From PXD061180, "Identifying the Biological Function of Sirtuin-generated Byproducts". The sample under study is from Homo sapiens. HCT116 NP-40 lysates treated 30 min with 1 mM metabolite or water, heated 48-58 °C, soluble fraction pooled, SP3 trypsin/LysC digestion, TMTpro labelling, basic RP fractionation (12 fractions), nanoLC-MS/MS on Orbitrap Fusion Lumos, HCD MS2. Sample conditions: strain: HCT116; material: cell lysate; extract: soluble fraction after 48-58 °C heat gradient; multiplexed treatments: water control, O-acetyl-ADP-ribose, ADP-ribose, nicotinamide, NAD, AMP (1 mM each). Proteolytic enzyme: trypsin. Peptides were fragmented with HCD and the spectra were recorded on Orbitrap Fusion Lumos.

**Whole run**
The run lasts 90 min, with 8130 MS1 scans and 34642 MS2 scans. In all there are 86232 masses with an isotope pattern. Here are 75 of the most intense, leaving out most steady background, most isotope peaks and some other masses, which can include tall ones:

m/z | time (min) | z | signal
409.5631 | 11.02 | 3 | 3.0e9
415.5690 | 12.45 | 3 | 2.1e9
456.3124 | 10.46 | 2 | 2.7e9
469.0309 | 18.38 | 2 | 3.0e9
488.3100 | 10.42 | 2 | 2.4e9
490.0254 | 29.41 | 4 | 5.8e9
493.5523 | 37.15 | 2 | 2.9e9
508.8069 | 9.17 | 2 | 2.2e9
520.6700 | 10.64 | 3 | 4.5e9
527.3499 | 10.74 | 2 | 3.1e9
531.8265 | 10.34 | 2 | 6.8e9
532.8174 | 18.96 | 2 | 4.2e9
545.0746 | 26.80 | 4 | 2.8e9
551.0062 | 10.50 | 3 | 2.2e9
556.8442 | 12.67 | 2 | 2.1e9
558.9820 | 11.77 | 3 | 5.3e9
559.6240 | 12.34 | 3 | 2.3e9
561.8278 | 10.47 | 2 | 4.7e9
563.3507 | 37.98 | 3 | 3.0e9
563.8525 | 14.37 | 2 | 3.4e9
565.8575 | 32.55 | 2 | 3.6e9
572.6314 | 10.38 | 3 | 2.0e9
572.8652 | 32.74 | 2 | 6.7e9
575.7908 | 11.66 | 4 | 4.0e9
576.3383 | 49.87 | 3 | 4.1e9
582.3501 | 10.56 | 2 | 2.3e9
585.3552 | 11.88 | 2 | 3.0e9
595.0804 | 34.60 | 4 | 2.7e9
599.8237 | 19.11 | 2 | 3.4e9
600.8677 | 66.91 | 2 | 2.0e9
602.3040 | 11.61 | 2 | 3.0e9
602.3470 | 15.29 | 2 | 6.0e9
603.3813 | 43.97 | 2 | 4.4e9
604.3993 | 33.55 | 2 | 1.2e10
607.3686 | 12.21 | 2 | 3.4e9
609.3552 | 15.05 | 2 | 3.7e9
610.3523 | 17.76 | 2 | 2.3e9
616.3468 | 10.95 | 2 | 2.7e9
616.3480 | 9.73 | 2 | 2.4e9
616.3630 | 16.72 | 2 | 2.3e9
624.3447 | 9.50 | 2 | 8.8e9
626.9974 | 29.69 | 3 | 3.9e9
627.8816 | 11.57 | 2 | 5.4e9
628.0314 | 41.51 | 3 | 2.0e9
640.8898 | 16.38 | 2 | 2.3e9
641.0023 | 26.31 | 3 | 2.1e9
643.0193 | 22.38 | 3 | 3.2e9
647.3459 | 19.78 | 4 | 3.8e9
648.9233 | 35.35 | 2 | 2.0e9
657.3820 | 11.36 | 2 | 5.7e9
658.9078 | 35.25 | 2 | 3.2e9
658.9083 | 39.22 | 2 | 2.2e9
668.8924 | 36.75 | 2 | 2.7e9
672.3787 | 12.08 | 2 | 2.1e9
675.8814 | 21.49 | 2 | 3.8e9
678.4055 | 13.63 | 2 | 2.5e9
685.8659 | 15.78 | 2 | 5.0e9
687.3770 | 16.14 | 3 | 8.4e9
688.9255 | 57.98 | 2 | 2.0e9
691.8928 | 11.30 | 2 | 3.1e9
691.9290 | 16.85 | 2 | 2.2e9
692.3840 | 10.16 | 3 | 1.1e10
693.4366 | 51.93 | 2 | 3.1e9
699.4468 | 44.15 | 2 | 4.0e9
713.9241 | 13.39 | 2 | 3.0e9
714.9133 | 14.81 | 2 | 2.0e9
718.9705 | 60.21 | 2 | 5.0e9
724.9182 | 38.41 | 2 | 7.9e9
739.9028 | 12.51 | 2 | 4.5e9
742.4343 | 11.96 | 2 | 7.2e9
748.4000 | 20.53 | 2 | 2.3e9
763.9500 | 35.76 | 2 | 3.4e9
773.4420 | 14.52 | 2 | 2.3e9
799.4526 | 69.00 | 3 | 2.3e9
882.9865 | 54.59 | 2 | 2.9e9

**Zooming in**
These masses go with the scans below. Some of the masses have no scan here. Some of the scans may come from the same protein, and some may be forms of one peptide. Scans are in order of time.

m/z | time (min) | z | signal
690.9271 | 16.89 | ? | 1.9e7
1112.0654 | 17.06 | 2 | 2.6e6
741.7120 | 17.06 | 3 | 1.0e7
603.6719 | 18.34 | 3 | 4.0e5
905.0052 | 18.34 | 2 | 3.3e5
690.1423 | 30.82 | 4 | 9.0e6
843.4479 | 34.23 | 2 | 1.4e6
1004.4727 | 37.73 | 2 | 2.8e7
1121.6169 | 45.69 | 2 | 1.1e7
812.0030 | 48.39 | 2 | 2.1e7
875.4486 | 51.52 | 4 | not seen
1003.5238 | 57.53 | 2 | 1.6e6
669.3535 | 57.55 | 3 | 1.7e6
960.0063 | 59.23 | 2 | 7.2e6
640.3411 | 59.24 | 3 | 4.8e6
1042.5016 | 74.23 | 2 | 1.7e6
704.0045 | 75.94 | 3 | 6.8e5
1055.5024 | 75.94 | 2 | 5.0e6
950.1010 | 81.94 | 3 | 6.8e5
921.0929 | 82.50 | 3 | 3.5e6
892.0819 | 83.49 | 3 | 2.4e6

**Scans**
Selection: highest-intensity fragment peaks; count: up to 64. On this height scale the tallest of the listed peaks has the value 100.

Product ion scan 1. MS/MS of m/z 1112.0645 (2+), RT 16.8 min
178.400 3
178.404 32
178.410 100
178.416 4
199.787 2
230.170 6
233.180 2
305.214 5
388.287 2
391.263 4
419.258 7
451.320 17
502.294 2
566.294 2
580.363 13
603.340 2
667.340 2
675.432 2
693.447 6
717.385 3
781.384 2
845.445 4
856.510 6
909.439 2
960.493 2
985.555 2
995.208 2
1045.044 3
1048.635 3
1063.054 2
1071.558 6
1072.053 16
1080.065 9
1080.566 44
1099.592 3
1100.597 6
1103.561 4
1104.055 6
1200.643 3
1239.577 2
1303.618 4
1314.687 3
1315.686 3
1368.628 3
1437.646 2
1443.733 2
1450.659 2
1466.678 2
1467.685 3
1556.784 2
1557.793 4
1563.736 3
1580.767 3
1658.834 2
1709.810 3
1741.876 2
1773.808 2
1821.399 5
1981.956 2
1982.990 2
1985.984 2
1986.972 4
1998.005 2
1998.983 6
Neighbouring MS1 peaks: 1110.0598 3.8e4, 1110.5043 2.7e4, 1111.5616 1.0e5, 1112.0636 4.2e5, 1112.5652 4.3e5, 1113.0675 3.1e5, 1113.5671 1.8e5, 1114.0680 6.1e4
Putative IDs:
1. [TMTpro]-NM[Oxidation]TNQNTNEYLEK[TMTpro]: 99%
Protein: Histone deacetylase 1 (HDAC1, Q13547)
Peak identities: [(451.320, "y_1"), (580.363, "y_2"), (1080.065, "p-CH4SO^2"), (419.258, "b_1"), (1104.055, "p-NH3^2 iso1"), (856.510, "y_4"), (693.447, "y_3"), (305.214, "cleaved tag"), (391.263, "a_1"), (1103.561, "p-NH3^2"), (1303.618, "b_9-CH4SO"), (845.445, "b_5-CH4SO"), (1315.686, "y_8 iso1"), (717.385, "b_4-CH4SO"), (1467.685, "b_10-CH4SO iso1"), (1200.643, "y_7"), (1314.687, "y_8"), (1099.592, "y_6"), (985.555, "y_5"), (502.294, "b_2-CH4SO"), (603.340, "b_3-CH4SO"), (667.340, "b_3"), (1466.678, "b_10-CH4SO"), (909.439, "b_5"), (566.294, "b_2"), (1556.784, "y_10"), (781.384, "b_4"), (675.432, "y_3-H2O")]

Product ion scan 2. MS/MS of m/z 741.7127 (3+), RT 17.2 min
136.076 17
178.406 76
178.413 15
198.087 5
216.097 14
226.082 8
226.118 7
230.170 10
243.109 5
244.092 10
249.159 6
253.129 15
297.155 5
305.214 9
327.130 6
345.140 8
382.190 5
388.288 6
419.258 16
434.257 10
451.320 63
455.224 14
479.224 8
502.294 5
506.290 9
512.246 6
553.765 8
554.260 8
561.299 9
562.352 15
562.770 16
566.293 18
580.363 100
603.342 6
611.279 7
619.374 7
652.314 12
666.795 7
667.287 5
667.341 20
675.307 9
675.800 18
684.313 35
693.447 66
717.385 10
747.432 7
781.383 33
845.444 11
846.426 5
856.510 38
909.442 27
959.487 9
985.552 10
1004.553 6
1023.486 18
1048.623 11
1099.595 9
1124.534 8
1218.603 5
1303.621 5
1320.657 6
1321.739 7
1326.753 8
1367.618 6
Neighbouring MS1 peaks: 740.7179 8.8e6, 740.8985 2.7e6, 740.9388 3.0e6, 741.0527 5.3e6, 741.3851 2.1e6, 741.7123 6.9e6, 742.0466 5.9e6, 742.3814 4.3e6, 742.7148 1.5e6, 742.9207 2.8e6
The same neutral mass as scan 1, at another charge and at about the same time. Shared peaks include scan 1's b_4, b_5, y_1, y_2, y_3, y_4, y_5 and y_6.
Putative IDs:
1. [TMTpro]-NM[Oxidation]TNQNTNEYLEK[TMTpro]: 99%
Protein: Histone deacetylase 1 (HDAC1, Q13547)
Peak identities: [(580.363, "y_2"), (693.447, "y_3"), (451.320, "y_1"), (856.510, "y_4"), (781.383, "b_4"), (909.442, "b_5"), (667.341, "b_3"), (566.293, "b_2"), (1023.486, "b_6"), (136.076, "imm Y"), (419.258, "b_1"), (562.352, "y_2-H2O"), (216.097, "int TN"), (845.444, "b_5-CH4SO"), (717.385, "b_4-CH4SO"), (244.092, "int NE"), (985.552, "y_5"), (1099.595, "y_6"), (305.214, "cleaved tag"), (959.487, "b_6-CH4SO"), (345.140, "int TNE"), (1124.534, "b_7"), (226.082, "int NE-H2O"), (603.342, "b_3-CH4SO"), (327.130, "int TNE-H2O"), (1367.618, "b_9"), (502.294, "b_2-CH4SO"), (1303.621, "b_9-CH4SO"), (198.087, "int TN-H2O"), (243.109, "int NQ")]

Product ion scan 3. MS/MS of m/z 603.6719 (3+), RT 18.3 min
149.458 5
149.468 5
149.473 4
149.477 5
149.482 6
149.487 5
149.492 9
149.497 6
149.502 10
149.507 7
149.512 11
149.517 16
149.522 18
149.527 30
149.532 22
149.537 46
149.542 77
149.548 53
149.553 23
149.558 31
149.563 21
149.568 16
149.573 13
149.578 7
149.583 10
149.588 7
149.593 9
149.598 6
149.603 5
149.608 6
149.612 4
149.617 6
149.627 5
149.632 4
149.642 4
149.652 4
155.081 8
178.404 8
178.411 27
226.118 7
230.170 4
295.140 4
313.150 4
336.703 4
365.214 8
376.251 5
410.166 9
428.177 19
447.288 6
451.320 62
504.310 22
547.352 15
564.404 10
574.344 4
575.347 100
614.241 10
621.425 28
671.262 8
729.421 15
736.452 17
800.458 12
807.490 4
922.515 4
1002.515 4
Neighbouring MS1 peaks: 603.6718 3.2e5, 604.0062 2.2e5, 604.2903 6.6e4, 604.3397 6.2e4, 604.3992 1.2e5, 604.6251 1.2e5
Putative IDs:
1. [TMTpro]-AAGAPGASDADGLK[TMTpro]: 99%
Protein: Beta/gamma crystallin domain-containing protein 1 (CRYBG1, Q9Y4K1)
Peak identities: [(575.347, "b_4"), (451.320, "y_1"), (621.425, "y_3"), (504.310, "b_3"), (428.177, "int PGASD"), (736.452, "y_4"), (547.352, "a_4"), (729.421, "b_6"), (800.458, "b_7"), (564.404, "y_2"), (226.118, "int GAP"), (447.288, "b_2"), (376.251, "b_1"), (1002.515, "b_9"), (807.490, "y_5"), (313.150, "int PGAS"), (922.515, "y_6")]

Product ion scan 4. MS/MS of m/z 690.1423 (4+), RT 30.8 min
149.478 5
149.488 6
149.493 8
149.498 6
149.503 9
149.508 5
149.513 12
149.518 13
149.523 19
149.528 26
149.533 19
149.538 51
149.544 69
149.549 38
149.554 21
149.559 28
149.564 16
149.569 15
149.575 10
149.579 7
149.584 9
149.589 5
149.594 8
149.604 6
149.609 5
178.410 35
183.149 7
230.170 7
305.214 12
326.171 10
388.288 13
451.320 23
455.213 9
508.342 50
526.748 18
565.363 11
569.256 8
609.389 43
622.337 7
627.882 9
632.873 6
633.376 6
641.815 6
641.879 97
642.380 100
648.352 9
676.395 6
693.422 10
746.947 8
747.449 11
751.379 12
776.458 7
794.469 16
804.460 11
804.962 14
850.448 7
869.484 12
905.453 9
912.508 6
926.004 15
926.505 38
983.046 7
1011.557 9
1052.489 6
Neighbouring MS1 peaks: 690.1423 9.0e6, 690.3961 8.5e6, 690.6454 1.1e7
Putative IDs:
1. [TMTpro]-STEEVK[TMTpro]PIDENLGQTGK[TMTpro]: 99%
Protein: Acyl-CoA-binding domain-containing protein 5 (ACBD5, Q5T8D3)
Peak identities: [(642.380, "b_6^2 iso1"), (641.879, "b_6^2"), (508.342, "y_2"), (609.389, "y_3"), (451.320, "y_1"), (794.469, "y_5"), (926.004, "b_11^2"), (804.962, "b_9^2 iso1"), (751.379, "b_4"), (305.214, "cleaved tag"), (747.449, "b_8^2 iso1"), (804.460, "b_9^2"), (326.171, "int PID"), (455.213, "int PIDE"), (569.256, "int PIDEN"), (746.947, "b_8^2"), (850.448, "b_5"), (622.337, "b_3"), (776.458, "y_5-H2O"), (633.376, "b_6-H2O^2 iso1"), (632.873, "b_6-H2O^2")]

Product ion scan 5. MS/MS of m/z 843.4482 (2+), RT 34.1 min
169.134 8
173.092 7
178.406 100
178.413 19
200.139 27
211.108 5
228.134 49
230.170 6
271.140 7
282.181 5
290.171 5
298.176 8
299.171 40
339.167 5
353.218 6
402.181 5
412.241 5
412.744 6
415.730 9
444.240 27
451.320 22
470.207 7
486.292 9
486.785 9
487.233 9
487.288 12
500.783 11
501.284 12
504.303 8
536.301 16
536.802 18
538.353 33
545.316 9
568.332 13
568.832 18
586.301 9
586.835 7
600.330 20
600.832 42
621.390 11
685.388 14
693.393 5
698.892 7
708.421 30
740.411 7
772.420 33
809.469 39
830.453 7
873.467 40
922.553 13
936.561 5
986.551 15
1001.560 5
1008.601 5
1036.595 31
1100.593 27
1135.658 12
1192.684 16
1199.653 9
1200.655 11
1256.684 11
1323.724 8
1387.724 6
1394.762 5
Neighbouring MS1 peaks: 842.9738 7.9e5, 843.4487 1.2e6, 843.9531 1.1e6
Putative IDs:
1. NLAMGVNLTSM[Oxidation]SK[TMTpro]: 99%
Protein: Proliferating cell nuclear antigen (PCNA, P12004)
Peak identities: [(228.134, "b_2"), (299.171, "b_3"), (873.467, "y_5"), (809.469, "y_5-CH4SO"), (538.353, "y_2"), (772.420, "y_4"), (1036.595, "y_7-CH4SO"), (708.421, "y_4-CH4SO"), (200.139, "a_2"), (1100.593, "y_7"), (451.320, "y_1"), (600.330, "y_8^2"), (568.832, "y_8-CH4SO^2 iso1"), (1192.684, "y_9-CH4SO"), (986.551, "y_6"), (685.388, "y_3"), (922.553, "y_6-CH4SO"), (568.332, "y_8-CH4SO^2"), (1135.658, "y_8-CH4SO"), (621.390, "y_3-CH4SO"), (1256.684, "y_9"), (1200.655, "y_8 iso1"), (1199.653, "y_8"), (586.301, "b_6"), (487.233, "b_5"), (1323.724, "y_10-CH4SO"), (470.207, "b_5-NH3"), (271.140, "int GVN"), (1387.724, "y_10"), (211.108, "b_2-NH3"), (1394.762, "y_11-CH4SO"), (402.181, "int MGVN")]

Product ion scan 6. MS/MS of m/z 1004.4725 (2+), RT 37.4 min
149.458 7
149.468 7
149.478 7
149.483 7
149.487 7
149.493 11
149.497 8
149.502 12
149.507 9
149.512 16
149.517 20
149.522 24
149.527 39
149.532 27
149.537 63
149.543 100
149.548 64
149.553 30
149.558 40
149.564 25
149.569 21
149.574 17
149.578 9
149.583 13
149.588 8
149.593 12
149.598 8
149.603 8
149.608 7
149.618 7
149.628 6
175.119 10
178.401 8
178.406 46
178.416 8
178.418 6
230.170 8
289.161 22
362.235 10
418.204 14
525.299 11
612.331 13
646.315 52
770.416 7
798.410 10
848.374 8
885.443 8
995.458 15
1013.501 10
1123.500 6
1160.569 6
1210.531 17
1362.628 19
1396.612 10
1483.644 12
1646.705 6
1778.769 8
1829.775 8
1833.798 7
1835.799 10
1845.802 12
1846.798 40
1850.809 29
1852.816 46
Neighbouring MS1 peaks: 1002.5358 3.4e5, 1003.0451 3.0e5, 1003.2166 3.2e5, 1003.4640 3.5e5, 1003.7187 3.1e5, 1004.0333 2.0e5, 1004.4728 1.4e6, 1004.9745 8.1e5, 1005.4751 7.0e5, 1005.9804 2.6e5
Putative IDs:
1. [TMTpro]-GYSWSQFSDVEENR: 99%
Protein: Bcl-2-like protein 1 (BCL2L1, Q07817)
Peak identities: [(646.315, "y_5"), (289.161, "y_2"), (1362.628, "b_9"), (1210.531, "y_10"), (418.204, "y_3"), (612.331, "b_3"), (1483.644, "y_12"), (525.299, "b_2"), (798.410, "b_4"), (175.119, "y_1"), (362.235, "b_1"), (1396.612, "y_11"), (1013.501, "b_6"), (848.374, "y_7"), (885.443, "b_5"), (770.416, "a_4"), (1160.569, "b_7"), (1123.500, "y_9"), (1646.705, "y_13")]

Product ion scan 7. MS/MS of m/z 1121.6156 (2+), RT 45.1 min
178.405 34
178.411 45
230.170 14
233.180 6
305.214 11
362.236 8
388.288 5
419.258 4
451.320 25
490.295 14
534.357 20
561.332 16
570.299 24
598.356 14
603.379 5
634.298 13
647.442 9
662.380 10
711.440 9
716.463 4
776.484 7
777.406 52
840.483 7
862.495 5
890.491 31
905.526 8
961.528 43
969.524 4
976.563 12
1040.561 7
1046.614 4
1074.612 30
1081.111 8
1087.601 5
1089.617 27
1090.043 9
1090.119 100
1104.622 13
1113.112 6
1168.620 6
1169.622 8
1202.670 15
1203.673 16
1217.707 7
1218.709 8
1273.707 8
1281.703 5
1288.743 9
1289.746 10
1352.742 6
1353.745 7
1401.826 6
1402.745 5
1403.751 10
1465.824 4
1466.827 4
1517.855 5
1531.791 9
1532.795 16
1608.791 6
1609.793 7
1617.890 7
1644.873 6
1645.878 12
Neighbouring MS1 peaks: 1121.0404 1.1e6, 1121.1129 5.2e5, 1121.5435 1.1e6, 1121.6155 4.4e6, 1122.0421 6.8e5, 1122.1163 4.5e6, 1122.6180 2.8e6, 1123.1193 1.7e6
Putative IDs:
1. [TMTpro]-GQATDIAIQAEEIM[Oxidation]K[TMTpro]: 99%
Protein: ATP-dependent Clp protease proteolytic subunit, mitochondrial (CLPP, Q16740)
Peak identities: [(777.406, "b_5"), (961.528, "b_7"), (890.491, "b_6"), (1074.612, "b_8"), (1089.617, "p-CH4SO^2"), (451.320, "y_1"), (534.357, "y_2-CH4SO"), (1203.673, "b_9 iso1"), (561.332, "b_3"), (1532.795, "b_12 iso1"), (1202.670, "b_9"), (598.356, "y_2"), (490.295, "b_2"), (1104.622, "y_7-CH4SO"), (976.563, "y_6-CH4SO"), (305.214, "cleaved tag"), (662.380, "b_4"), (1289.746, "y_9-CH4SO iso1"), (1531.791, "b_12"), (647.442, "y_3-CH4SO"), (1288.743, "y_9-CH4SO"), (711.440, "y_3"), (362.236, "b_1"), (1273.707, "b_10"), (1169.622, "y_7 iso1"), (1218.709, "y_8-CH4SO iso1"), (905.526, "y_5-CH4SO"), (1040.561, "y_6"), (1217.707, "y_8-CH4SO"), (1353.745, "y_9 iso1"), (840.483, "y_4"), (776.484, "y_4-CH4SO"), (1113.112, "p-NH3^2"), (1168.620, "y_7"), (1644.873, "b_13"), (1352.742, "y_9"), (1401.826, "y_10-CH4SO"), (1402.745, "b_11"), (1281.703, "y_8"), (862.495, "a_6"), (969.524, "y_5"), (1466.827, "y_10 iso1"), (1046.614, "a_8"), (1465.824, "y_10")]

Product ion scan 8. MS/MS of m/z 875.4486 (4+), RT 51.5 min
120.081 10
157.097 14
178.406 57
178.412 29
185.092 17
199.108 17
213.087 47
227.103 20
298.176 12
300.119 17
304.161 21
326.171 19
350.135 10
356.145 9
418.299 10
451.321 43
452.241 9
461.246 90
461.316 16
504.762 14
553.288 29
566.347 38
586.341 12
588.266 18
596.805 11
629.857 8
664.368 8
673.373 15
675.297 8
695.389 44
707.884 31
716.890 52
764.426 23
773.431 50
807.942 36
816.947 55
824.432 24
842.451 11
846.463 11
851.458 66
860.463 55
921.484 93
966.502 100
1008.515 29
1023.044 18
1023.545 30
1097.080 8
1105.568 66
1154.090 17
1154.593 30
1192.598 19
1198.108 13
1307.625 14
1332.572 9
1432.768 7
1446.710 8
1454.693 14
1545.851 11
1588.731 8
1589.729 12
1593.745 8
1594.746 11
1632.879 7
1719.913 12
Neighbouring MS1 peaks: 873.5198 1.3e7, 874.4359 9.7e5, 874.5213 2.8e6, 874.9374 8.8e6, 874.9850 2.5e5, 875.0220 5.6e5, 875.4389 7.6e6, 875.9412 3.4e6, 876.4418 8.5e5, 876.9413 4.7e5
Putative IDs:
1. [TMTpro]-RPPSQSLTSSSLSSPDIFDSPSPEEDK[TMTpro]: 99%
Protein: SH3 domain-containing kinase-binding protein 1 (SH3KBP1, Q96B97)
Peak identities: [(966.502, "b_16^2"), (921.484, "y_5"), (461.246, "y_5^2"), (851.458, "b_14-H2O^2"), (1105.568, "y_7"), (816.947, "b_13^2"), (860.463, "b_14^2"), (716.890, "b_11^2"), (773.431, "b_12^2"), (213.087, "int PD"), (695.389, "y_3"), (451.321, "y_1"), (566.347, "y_2"), (807.942, "b_13-H2O^2"), (707.884, "b_11-H2O^2"), (1023.545, "b_17^2 iso1"), (1154.593, "b_19^2 iso1"), (1008.515, "y_6"), (553.288, "y_7^2"), (824.432, "y_4"), (764.426, "b_12-H2O^2"), (227.103, "int PE"), (1192.598, "y_8"), (326.171, "int PDI"), (588.266, "int PDIFD"), (1023.044, "b_17^2"), (300.119, "int SPD"), (1154.090, "b_19^2"), (185.092, "int PS"), (199.108, "int PE-CO"), (461.316, "b_1"), (673.373, "b_10^2"), (1307.625, "y_9"), (504.762, "y_6^2"), (1454.693, "y_10"), (157.097, "int PS-CO"), (1719.913, "b_14"), (586.341, "b_8^2"), (596.805, "y_8^2"), (1545.851, "b_12"), (350.135, "int FDS"), (120.081, "imm F"), (452.241, "y_5-H2O^2"), (356.145, "int PEE"), (629.857, "b_9^2"), (675.297, "int PDIFDS"), (664.368, "b_10-H2O^2"), (1632.879, "b_13"), (1432.768, "b_11")]

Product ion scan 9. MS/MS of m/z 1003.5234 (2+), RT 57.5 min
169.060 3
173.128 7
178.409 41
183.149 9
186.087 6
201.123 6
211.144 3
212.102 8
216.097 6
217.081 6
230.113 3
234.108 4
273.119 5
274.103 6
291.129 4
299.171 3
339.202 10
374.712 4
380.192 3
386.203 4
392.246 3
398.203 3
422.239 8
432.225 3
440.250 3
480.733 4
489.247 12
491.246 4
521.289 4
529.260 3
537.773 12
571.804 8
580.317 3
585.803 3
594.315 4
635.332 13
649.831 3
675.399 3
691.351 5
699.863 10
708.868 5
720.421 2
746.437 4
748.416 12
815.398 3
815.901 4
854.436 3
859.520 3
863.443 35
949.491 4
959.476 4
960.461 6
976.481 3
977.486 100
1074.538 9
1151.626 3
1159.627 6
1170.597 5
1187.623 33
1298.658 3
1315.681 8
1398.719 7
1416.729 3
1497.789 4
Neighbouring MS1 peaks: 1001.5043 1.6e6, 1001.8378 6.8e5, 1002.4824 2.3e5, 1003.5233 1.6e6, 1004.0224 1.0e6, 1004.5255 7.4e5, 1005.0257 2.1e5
Putative IDs:
1. [TMTpro]-SENLDNPIQTVSLGQS: 99%
Protein: BOS complex subunit NOMO1 (NOMO1, Q15155) (or a close relative)
Peak identities: [(977.486, "b_6"), (863.443, "b_5"), (1187.623, "b_8"), (635.332, "b_3"), (748.416, "b_4"), (339.202, "int PIQ"), (1074.538, "b_7"), (183.149, "int PI-CO"), (1315.681, "b_9"), (212.102, "int NP"), (173.128, "int TV-CO"), (1398.719, "b_10-H2O"), (1159.627, "a_8"), (217.081, "y_2-NH3"), (960.461, "b_6-NH3"), (186.087, "int GQ"), (201.123, "int TV"), (216.097, "y_2-H2O"), (274.103, "y_3-NH3"), (273.119, "y_3-H2O"), (1170.597, "b_8-NH3"), (521.289, "b_2"), (1497.789, "b_11-H2O"), (949.491, "a_6"), (291.129, "y_3"), (386.203, "y_4-H2O"), (959.476, "b_6-H2O"), (234.108, "y_2"), (491.246, "y_5"), (211.144, "int PI"), (230.113, "int QT"), (392.246, "b_1"), (440.250, "int PIQT"), (1416.729, "b_10"), (299.171, "int LGQ"), (1298.658, "b_9-NH3"), (720.421, "a_4")]

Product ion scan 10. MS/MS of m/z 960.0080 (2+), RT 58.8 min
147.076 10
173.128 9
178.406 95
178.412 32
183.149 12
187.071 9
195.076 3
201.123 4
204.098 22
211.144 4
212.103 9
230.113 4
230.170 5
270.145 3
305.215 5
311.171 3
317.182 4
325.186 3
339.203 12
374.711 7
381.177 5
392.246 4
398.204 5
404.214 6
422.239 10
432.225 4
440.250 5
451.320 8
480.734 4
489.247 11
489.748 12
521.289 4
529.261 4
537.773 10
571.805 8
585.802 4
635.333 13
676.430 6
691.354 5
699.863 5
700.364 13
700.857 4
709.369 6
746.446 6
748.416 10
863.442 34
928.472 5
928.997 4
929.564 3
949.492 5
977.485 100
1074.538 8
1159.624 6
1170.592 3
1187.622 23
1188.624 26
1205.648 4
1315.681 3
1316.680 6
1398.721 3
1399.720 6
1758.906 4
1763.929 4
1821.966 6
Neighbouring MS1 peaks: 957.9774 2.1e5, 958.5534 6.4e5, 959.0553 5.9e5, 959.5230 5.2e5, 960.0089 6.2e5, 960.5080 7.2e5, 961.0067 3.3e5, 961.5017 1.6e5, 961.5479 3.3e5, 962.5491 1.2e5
Relative to scan 9, this peptide measures about 87.03 Da lighter. The peaks in common include that scan's b_2, b_3, b_4, b_5, b_6, b_7, b_8 and b_9. Shifted by that mass: that scan's y_2 to 147.076 (y_1 here), y_3 to 204.098 (y_2 here), y_5 to 404.214 (y_4 here).
Putative IDs:
1. [TMTpro]-SENLDNPIQTVSLGQ: 99%
Protein: BOS complex subunit NOMO1 (NOMO1, Q15155) (or a close relative)
Peak identities: [(977.485, "b_6"), (863.442, "b_5"), (1188.624, "b_8 iso1"), (1187.622, "b_8"), (204.098, "y_2"), (635.333, "b_3"), (339.203, "int PIQ"), (147.076, "y_1"), (748.416, "b_4"), (187.071, "y_2-NH3"), (1074.538, "b_7"), (1159.624, "a_8"), (404.214, "y_4"), (949.492, "a_6"), (440.250, "int PIQT"), (305.215, "cleaved tag"), (392.246, "b_1"), (521.289, "b_2"), (317.182, "y_3"), (1170.592, "b_8-NH3"), (1315.681, "b_9"), (325.186, "int NPI"), (1398.721, "y_13")]

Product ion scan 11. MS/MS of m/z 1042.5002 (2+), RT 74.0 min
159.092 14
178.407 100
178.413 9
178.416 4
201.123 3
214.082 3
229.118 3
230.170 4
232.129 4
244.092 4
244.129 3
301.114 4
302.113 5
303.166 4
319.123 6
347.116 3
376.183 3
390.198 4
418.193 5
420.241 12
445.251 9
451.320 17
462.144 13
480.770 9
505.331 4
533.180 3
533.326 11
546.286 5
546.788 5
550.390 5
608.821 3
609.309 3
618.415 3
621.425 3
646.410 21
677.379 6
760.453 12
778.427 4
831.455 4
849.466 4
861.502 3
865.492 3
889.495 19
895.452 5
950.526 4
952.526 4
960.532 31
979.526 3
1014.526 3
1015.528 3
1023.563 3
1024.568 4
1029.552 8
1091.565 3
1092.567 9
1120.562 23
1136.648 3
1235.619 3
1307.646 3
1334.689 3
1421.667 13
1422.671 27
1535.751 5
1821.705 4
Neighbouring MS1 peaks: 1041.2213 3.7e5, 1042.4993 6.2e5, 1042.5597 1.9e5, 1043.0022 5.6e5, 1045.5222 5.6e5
Putative IDs:
1. [TMTpro]-DLINEAC[Carbamidomethyl]WDISSSGVN: 99%
Protein: Proliferating cell nuclear antigen (PCNA, P12004)
Peak identities: [(960.532, "b_6"), (1120.562, "b_7"), (646.410, "b_3"), (889.495, "b_5"), (159.092, "imm W"), (462.144, "int C[Carbamidomethyl]WD"), (1421.667, "b_9"), (760.453, "b_4"), (420.241, "b_1"), (533.326, "b_2"), (1092.567, "a_7"), (319.123, "int SSSG"), (232.129, "y_2"), (505.331, "a_2"), (618.415, "a_3"), (861.502, "a_5"), (533.180, "int AC[Carbamidomethyl]WD"), (376.183, "y_4"), (244.129, "int SGV")]

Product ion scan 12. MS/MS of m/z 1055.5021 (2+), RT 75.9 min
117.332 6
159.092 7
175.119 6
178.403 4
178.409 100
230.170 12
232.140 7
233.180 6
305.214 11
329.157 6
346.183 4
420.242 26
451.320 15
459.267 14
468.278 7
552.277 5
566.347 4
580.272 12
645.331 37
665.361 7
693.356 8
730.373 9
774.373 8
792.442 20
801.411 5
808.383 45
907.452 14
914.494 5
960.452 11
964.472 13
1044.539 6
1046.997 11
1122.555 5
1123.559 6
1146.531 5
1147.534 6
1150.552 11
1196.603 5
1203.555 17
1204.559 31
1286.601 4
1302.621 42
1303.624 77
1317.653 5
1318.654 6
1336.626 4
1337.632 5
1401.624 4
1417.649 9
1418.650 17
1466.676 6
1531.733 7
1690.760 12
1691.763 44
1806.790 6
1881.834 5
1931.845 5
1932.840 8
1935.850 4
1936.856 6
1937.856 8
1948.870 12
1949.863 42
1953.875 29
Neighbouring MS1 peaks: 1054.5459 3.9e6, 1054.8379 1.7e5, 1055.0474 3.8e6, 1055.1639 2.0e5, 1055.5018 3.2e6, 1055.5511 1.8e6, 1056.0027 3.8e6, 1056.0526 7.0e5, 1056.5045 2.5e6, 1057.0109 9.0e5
Putative IDs:
1. [TMTpro]-DC[Carbamidomethyl]IDVGWWEGELNGR: 99%
Protein: SH3 domain-containing kinase-binding protein 1 (SH3KBP1, Q96B97)
Peak identities: [(808.383, "b_4"), (1302.621, "y_11"), (645.331, "y_6"), (420.242, "b_1"), (1203.555, "y_10"), (907.452, "b_5"), (459.267, "y_4"), (964.472, "b_6"), (1690.760, "y_14"), (580.272, "b_2"), (960.452, "y_8"), (305.214, "cleaved tag"), (1046.997, "p-NH3^2"), (1150.552, "b_7"), (1417.649, "y_12"), (693.356, "b_3"), (774.373, "y_7"), (159.092, "imm W"), (232.140, "y_2"), (665.361, "a_3"), (175.119, "y_1"), (1147.534, "y_9 iso1"), (1123.559, "a_7 iso1"), (329.157, "y_3-NH3"), (1122.555, "a_7"), (1146.531, "y_9"), (552.277, "a_2"), (1337.632, "b_8 iso1"), (346.183, "y_3"), (1336.626, "b_8")]

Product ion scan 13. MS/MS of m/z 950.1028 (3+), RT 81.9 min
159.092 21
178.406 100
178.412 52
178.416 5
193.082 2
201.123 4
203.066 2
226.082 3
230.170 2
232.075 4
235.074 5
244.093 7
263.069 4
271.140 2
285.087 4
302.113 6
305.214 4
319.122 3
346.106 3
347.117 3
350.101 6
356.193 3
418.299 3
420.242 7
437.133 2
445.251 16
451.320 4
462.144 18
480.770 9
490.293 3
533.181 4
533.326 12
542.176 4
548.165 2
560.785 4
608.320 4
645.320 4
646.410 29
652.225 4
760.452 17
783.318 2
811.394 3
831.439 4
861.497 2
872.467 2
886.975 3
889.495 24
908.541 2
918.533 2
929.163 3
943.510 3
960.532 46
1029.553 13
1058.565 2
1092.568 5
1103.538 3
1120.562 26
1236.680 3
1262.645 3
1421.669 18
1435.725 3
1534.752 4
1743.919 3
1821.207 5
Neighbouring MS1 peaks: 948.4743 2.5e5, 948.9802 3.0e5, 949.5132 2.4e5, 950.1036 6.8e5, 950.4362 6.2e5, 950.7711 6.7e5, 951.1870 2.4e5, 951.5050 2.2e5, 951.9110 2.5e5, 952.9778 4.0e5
Relative to scan 11, this peptide measures about 764.30 Da heavier. Recurring here: that scan's b_1, b_2, b_3, b_4, b_5, b_6, b_7 and b_9.
Putative IDs:
1. [TMTpro]-DLINEAC[Carbamidomethyl]WDISSSGVNLQSM[Oxidation]DSS: 99%
Protein: Proliferating cell nuclear antigen (PCNA, P12004)
Peak identities: [(960.532, "b_6"), (646.410, "b_3"), (1120.562, "b_7"), (889.495, "b_5"), (159.092, "imm W"), (462.144, "int C[Carbamidomethyl]WD"), (1421.669, "b_9"), (760.452, "b_4"), (533.326, "b_2"), (420.242, "b_1"), (350.101, "int SM[Oxidation]D"), (1092.568, "a_7"), (542.176, "y_5"), (305.214, "cleaved tag"), (1534.752, "b_10"), (533.181, "int AC[Carbamidomethyl]WD"), (652.225, "y_6-H2O"), (319.122, "int SSSG"), (1103.538, "b_7-NH3"), (943.510, "b_6-NH3"), (356.193, "int NLQ"), (861.497, "a_5"), (271.140, "int GVN"), (872.467, "b_5-NH3"), (783.318, "y_7"), (193.082, "y_2"), (437.133, "y_4-H2O")]

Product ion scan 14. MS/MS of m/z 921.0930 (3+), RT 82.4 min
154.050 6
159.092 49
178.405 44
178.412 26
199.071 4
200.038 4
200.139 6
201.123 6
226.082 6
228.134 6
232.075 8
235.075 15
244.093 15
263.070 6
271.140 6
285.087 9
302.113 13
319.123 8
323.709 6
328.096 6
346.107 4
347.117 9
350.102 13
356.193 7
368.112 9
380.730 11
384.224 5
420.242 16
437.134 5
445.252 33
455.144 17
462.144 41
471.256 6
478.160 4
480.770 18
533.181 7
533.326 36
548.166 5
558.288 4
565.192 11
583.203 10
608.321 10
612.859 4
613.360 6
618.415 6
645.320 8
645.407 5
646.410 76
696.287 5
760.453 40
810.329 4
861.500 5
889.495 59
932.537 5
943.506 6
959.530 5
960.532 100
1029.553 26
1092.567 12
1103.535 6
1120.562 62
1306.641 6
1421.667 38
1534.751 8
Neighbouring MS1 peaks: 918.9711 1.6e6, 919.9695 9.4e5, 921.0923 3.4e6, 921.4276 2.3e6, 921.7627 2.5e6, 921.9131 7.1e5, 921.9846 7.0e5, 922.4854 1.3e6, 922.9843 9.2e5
Relative to scan 13, this peptide measures about 87.03 Da lighter. Recurring here: that scan's b_2, b_3, b_4, b_5, b_6, b_7, b_9 and b_10. Shifted by that mass: scan 13's y_5 to 455.144 (y_4 here), y_7 to 696.287 (y_6 here).
Putative IDs:
1. [TMTpro]-DLINEAC[Carbamidomethyl]WDISSSGVNLQSM[Oxidation]DS: 99%
Protein: Proliferating cell nuclear antigen (PCNA, P12004)
Peak identities: [(960.532, "b_6"), (646.410, "b_3"), (1120.562, "b_7"), (889.495, "b_5"), (159.092, "imm W"), (462.144, "int C[Carbamidomethyl]WD"), (760.453, "b_4"), (1421.667, "b_9"), (533.326, "b_2"), (455.144, "y_4"), (420.242, "b_1"), (244.093, "int NE"), (235.075, "int SM[Oxidation]"), (350.102, "y_3-H2O"), (302.113, "int WD"), (1092.567, "a_7"), (565.192, "y_5-H2O"), (583.203, "y_5"), (368.112, "y_3"), (347.117, "int C[Carbamidomethyl]W"), (319.123, "int SSSG"), (232.075, "int AC[Carbamidomethyl]"), (1534.751, "b_10"), (356.193, "int NLQ"), (533.181, "int AC[Carbamidomethyl]WD"), (1306.641, "b_8"), (228.134, "int IN"), (200.139, "int IN-CO"), (263.070, "int M[Oxidation]D"), (943.506, "b_6-NH3"), (201.123, "int IS"), (1103.535, "b_7-NH3"), (271.140, "int GVN"), (618.415, "a_3"), (226.082, "int NE-H2O"), (437.134, "y_4-H2O"), (932.537, "a_6"), (384.224, "int GVNL"), (861.500, "a_5"), (696.287, "y_6"), (478.160, "int QSM[Oxidation]D"), (810.329, "y_7")]

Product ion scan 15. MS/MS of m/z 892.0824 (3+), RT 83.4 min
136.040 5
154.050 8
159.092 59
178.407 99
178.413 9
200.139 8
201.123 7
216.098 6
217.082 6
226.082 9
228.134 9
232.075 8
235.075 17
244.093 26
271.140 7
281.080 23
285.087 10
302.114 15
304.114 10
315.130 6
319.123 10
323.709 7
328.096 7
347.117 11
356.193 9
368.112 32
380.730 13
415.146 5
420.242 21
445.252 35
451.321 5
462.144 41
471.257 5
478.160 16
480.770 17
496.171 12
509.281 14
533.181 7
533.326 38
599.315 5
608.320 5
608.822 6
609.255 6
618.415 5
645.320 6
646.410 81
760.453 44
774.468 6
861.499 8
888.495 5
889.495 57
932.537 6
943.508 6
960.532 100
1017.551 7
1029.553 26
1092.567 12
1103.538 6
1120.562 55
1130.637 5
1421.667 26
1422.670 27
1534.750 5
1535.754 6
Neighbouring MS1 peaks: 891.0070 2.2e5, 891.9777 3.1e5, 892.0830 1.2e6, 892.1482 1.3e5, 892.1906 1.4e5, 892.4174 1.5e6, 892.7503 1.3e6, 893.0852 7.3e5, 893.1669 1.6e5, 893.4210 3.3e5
Relative to scan 14, the neutral mass is about 87.03 Da lighter. Recurring here: scan 14's b_2, b_3, b_4, b_5, b_6, b_7, b_9 and b_10. Moved by the same mass: that scan's y_3 to 281.080 (y_2 here), y_4 to 368.112 (y_3 here), y_5 to 496.171 (y_4 here), y_6 to 609.255 (y_5 here).
Putative IDs:
1. [TMTpro]-DLINEAC[Carbamidomethyl]WDISSSGVNLQSM[Oxidation]D: 99%
Protein: Proliferating cell nuclear antigen (PCNA, P12004)
Peak identities: [(960.532, "b_6"), (646.410, "b_3"), (159.092, "imm W"), (889.495, "b_5"), (1120.562, "b_7"), (760.453, "b_4"), (462.144, "int C[Carbamidomethyl]WD"), (533.326, "b_2"), (368.112, "y_3"), (1422.670, "b_9 iso1"), (1421.667, "b_9"), (244.093, "int NE"), (281.080, "y_2"), (420.242, "b_1"), (235.075, "int SM[Oxidation]"), (478.160, "y_4-H2O"), (302.114, "int WD"), (1092.567, "a_7"), (496.171, "y_4"), (347.117, "int C[Carbamidomethyl]W"), (304.114, "y_3-CH4SO"), (319.123, "int SSSG"), (228.134, "int IN"), (226.082, "int NE-H2O"), (356.193, "int NLQ"), (232.075, "int AC[Carbamidomethyl]"), (200.139, "int IN-CO"), (861.499, "a_5"), (533.181, "int AC[Carbamidomethyl]WD"), (201.123, "int IS"), (271.140, "int GVN"), (1535.754, "b_10 iso1"), (315.130, "int NEA"), (217.082, "y_2-CH4SO"), (943.508, "b_6-NH3"), (216.098, "int QS"), (609.255, "y_5"), (1103.538, "b_7-NH3"), (932.537, "a_6"), (618.415, "a_3"), (1534.750, "b_10")]

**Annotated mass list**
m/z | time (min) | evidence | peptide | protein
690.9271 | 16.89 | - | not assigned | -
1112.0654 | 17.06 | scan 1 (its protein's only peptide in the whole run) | [TMTpro]-NM[Oxidation]TNQNTNEYLEK[TMTpro] | HDAC1 (rests on one peptide)
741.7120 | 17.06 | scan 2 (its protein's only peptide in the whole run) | [TMTpro]-NM[Oxidation]TNQNTNEYLEK[TMTpro] | HDAC1 (rests on one peptide)
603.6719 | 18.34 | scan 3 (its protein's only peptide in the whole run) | [TMTpro]-AAGAPGASDADGLK[TMTpro] | CRYBG1 (rests on one peptide)
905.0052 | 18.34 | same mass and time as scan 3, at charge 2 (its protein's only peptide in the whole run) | [TMTpro]-AAGAPGASDADGLK[TMTpro] | CRYBG1 (rests on one peptide)
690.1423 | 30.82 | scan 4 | [TMTpro]-STEEVK[TMTpro]PIDENLGQTGK[TMTpro] | ACBD5
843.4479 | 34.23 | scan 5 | NLAMGVNLTSM[Oxidation]SK[TMTpro] | PCNA
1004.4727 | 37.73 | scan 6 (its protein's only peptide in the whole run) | [TMTpro]-GYSWSQFSDVEENR | BCL2L1 (rests on one peptide)
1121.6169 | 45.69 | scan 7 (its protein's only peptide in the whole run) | [TMTpro]-GQATDIAIQAEEIM[Oxidation]K[TMTpro] | CLPP (rests on one peptide)
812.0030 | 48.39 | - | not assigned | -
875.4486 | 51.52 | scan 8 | [TMTpro]-RPPSQSLTSSSLSSPDIFDSPSPEEDK[TMTpro] | SH3KBP1
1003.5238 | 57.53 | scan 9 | [TMTpro]-SENLDNPIQTVSLGQS | NOMO1 (or a close relative)
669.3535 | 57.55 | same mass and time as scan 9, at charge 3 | [TMTpro]-SENLDNPIQTVSLGQS | NOMO1 (or a close relative)
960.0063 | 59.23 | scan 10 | [TMTpro]-SENLDNPIQTVSLGQ | NOMO1 (or a close relative)
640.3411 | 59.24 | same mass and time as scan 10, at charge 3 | [TMTpro]-SENLDNPIQTVSLGQ | NOMO1 (or a close relative)
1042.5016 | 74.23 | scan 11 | [TMTpro]-DLINEAC[Carbamidomethyl]WDISSSGVN | PCNA
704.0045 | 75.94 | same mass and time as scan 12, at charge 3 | [TMTpro]-DC[Carbamidomethyl]IDVGWWEGELNGR | SH3KBP1
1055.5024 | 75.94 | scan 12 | [TMTpro]-DC[Carbamidomethyl]IDVGWWEGELNGR | SH3KBP1
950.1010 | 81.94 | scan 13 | [TMTpro]-DLINEAC[Carbamidomethyl]WDISSSGVNLQSM[Oxidation]DSS | PCNA
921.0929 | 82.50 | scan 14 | [TMTpro]-DLINEAC[Carbamidomethyl]WDISSSGVNLQSM[Oxidation]DS | PCNA
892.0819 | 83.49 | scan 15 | [TMTpro]-DLINEAC[Carbamidomethyl]WDISSSGVNLQSM[Oxidation]D | PCNA

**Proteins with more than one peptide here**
- Scans 5, 11, 13, 14 and 15: 5 peptides of Proliferating cell nuclear antigen (PCNA, P12004). These scans cover residues 21-43 and 65-77 of its 261 residues.
- Scans 8 and 12: 2 peptides of SH3 domain-containing kinase-binding protein 1 (SH3KBP1, Q96B97). These scans cover residues 300-314 and 490-516 of its 665 residues.
- Scans 9 and 10: 2 peptides of BOS complex subunit NOMO1 (NOMO1, Q15155). These scans cover residues 1080-1095 of its 1222 residues. Each could also come from a close relative.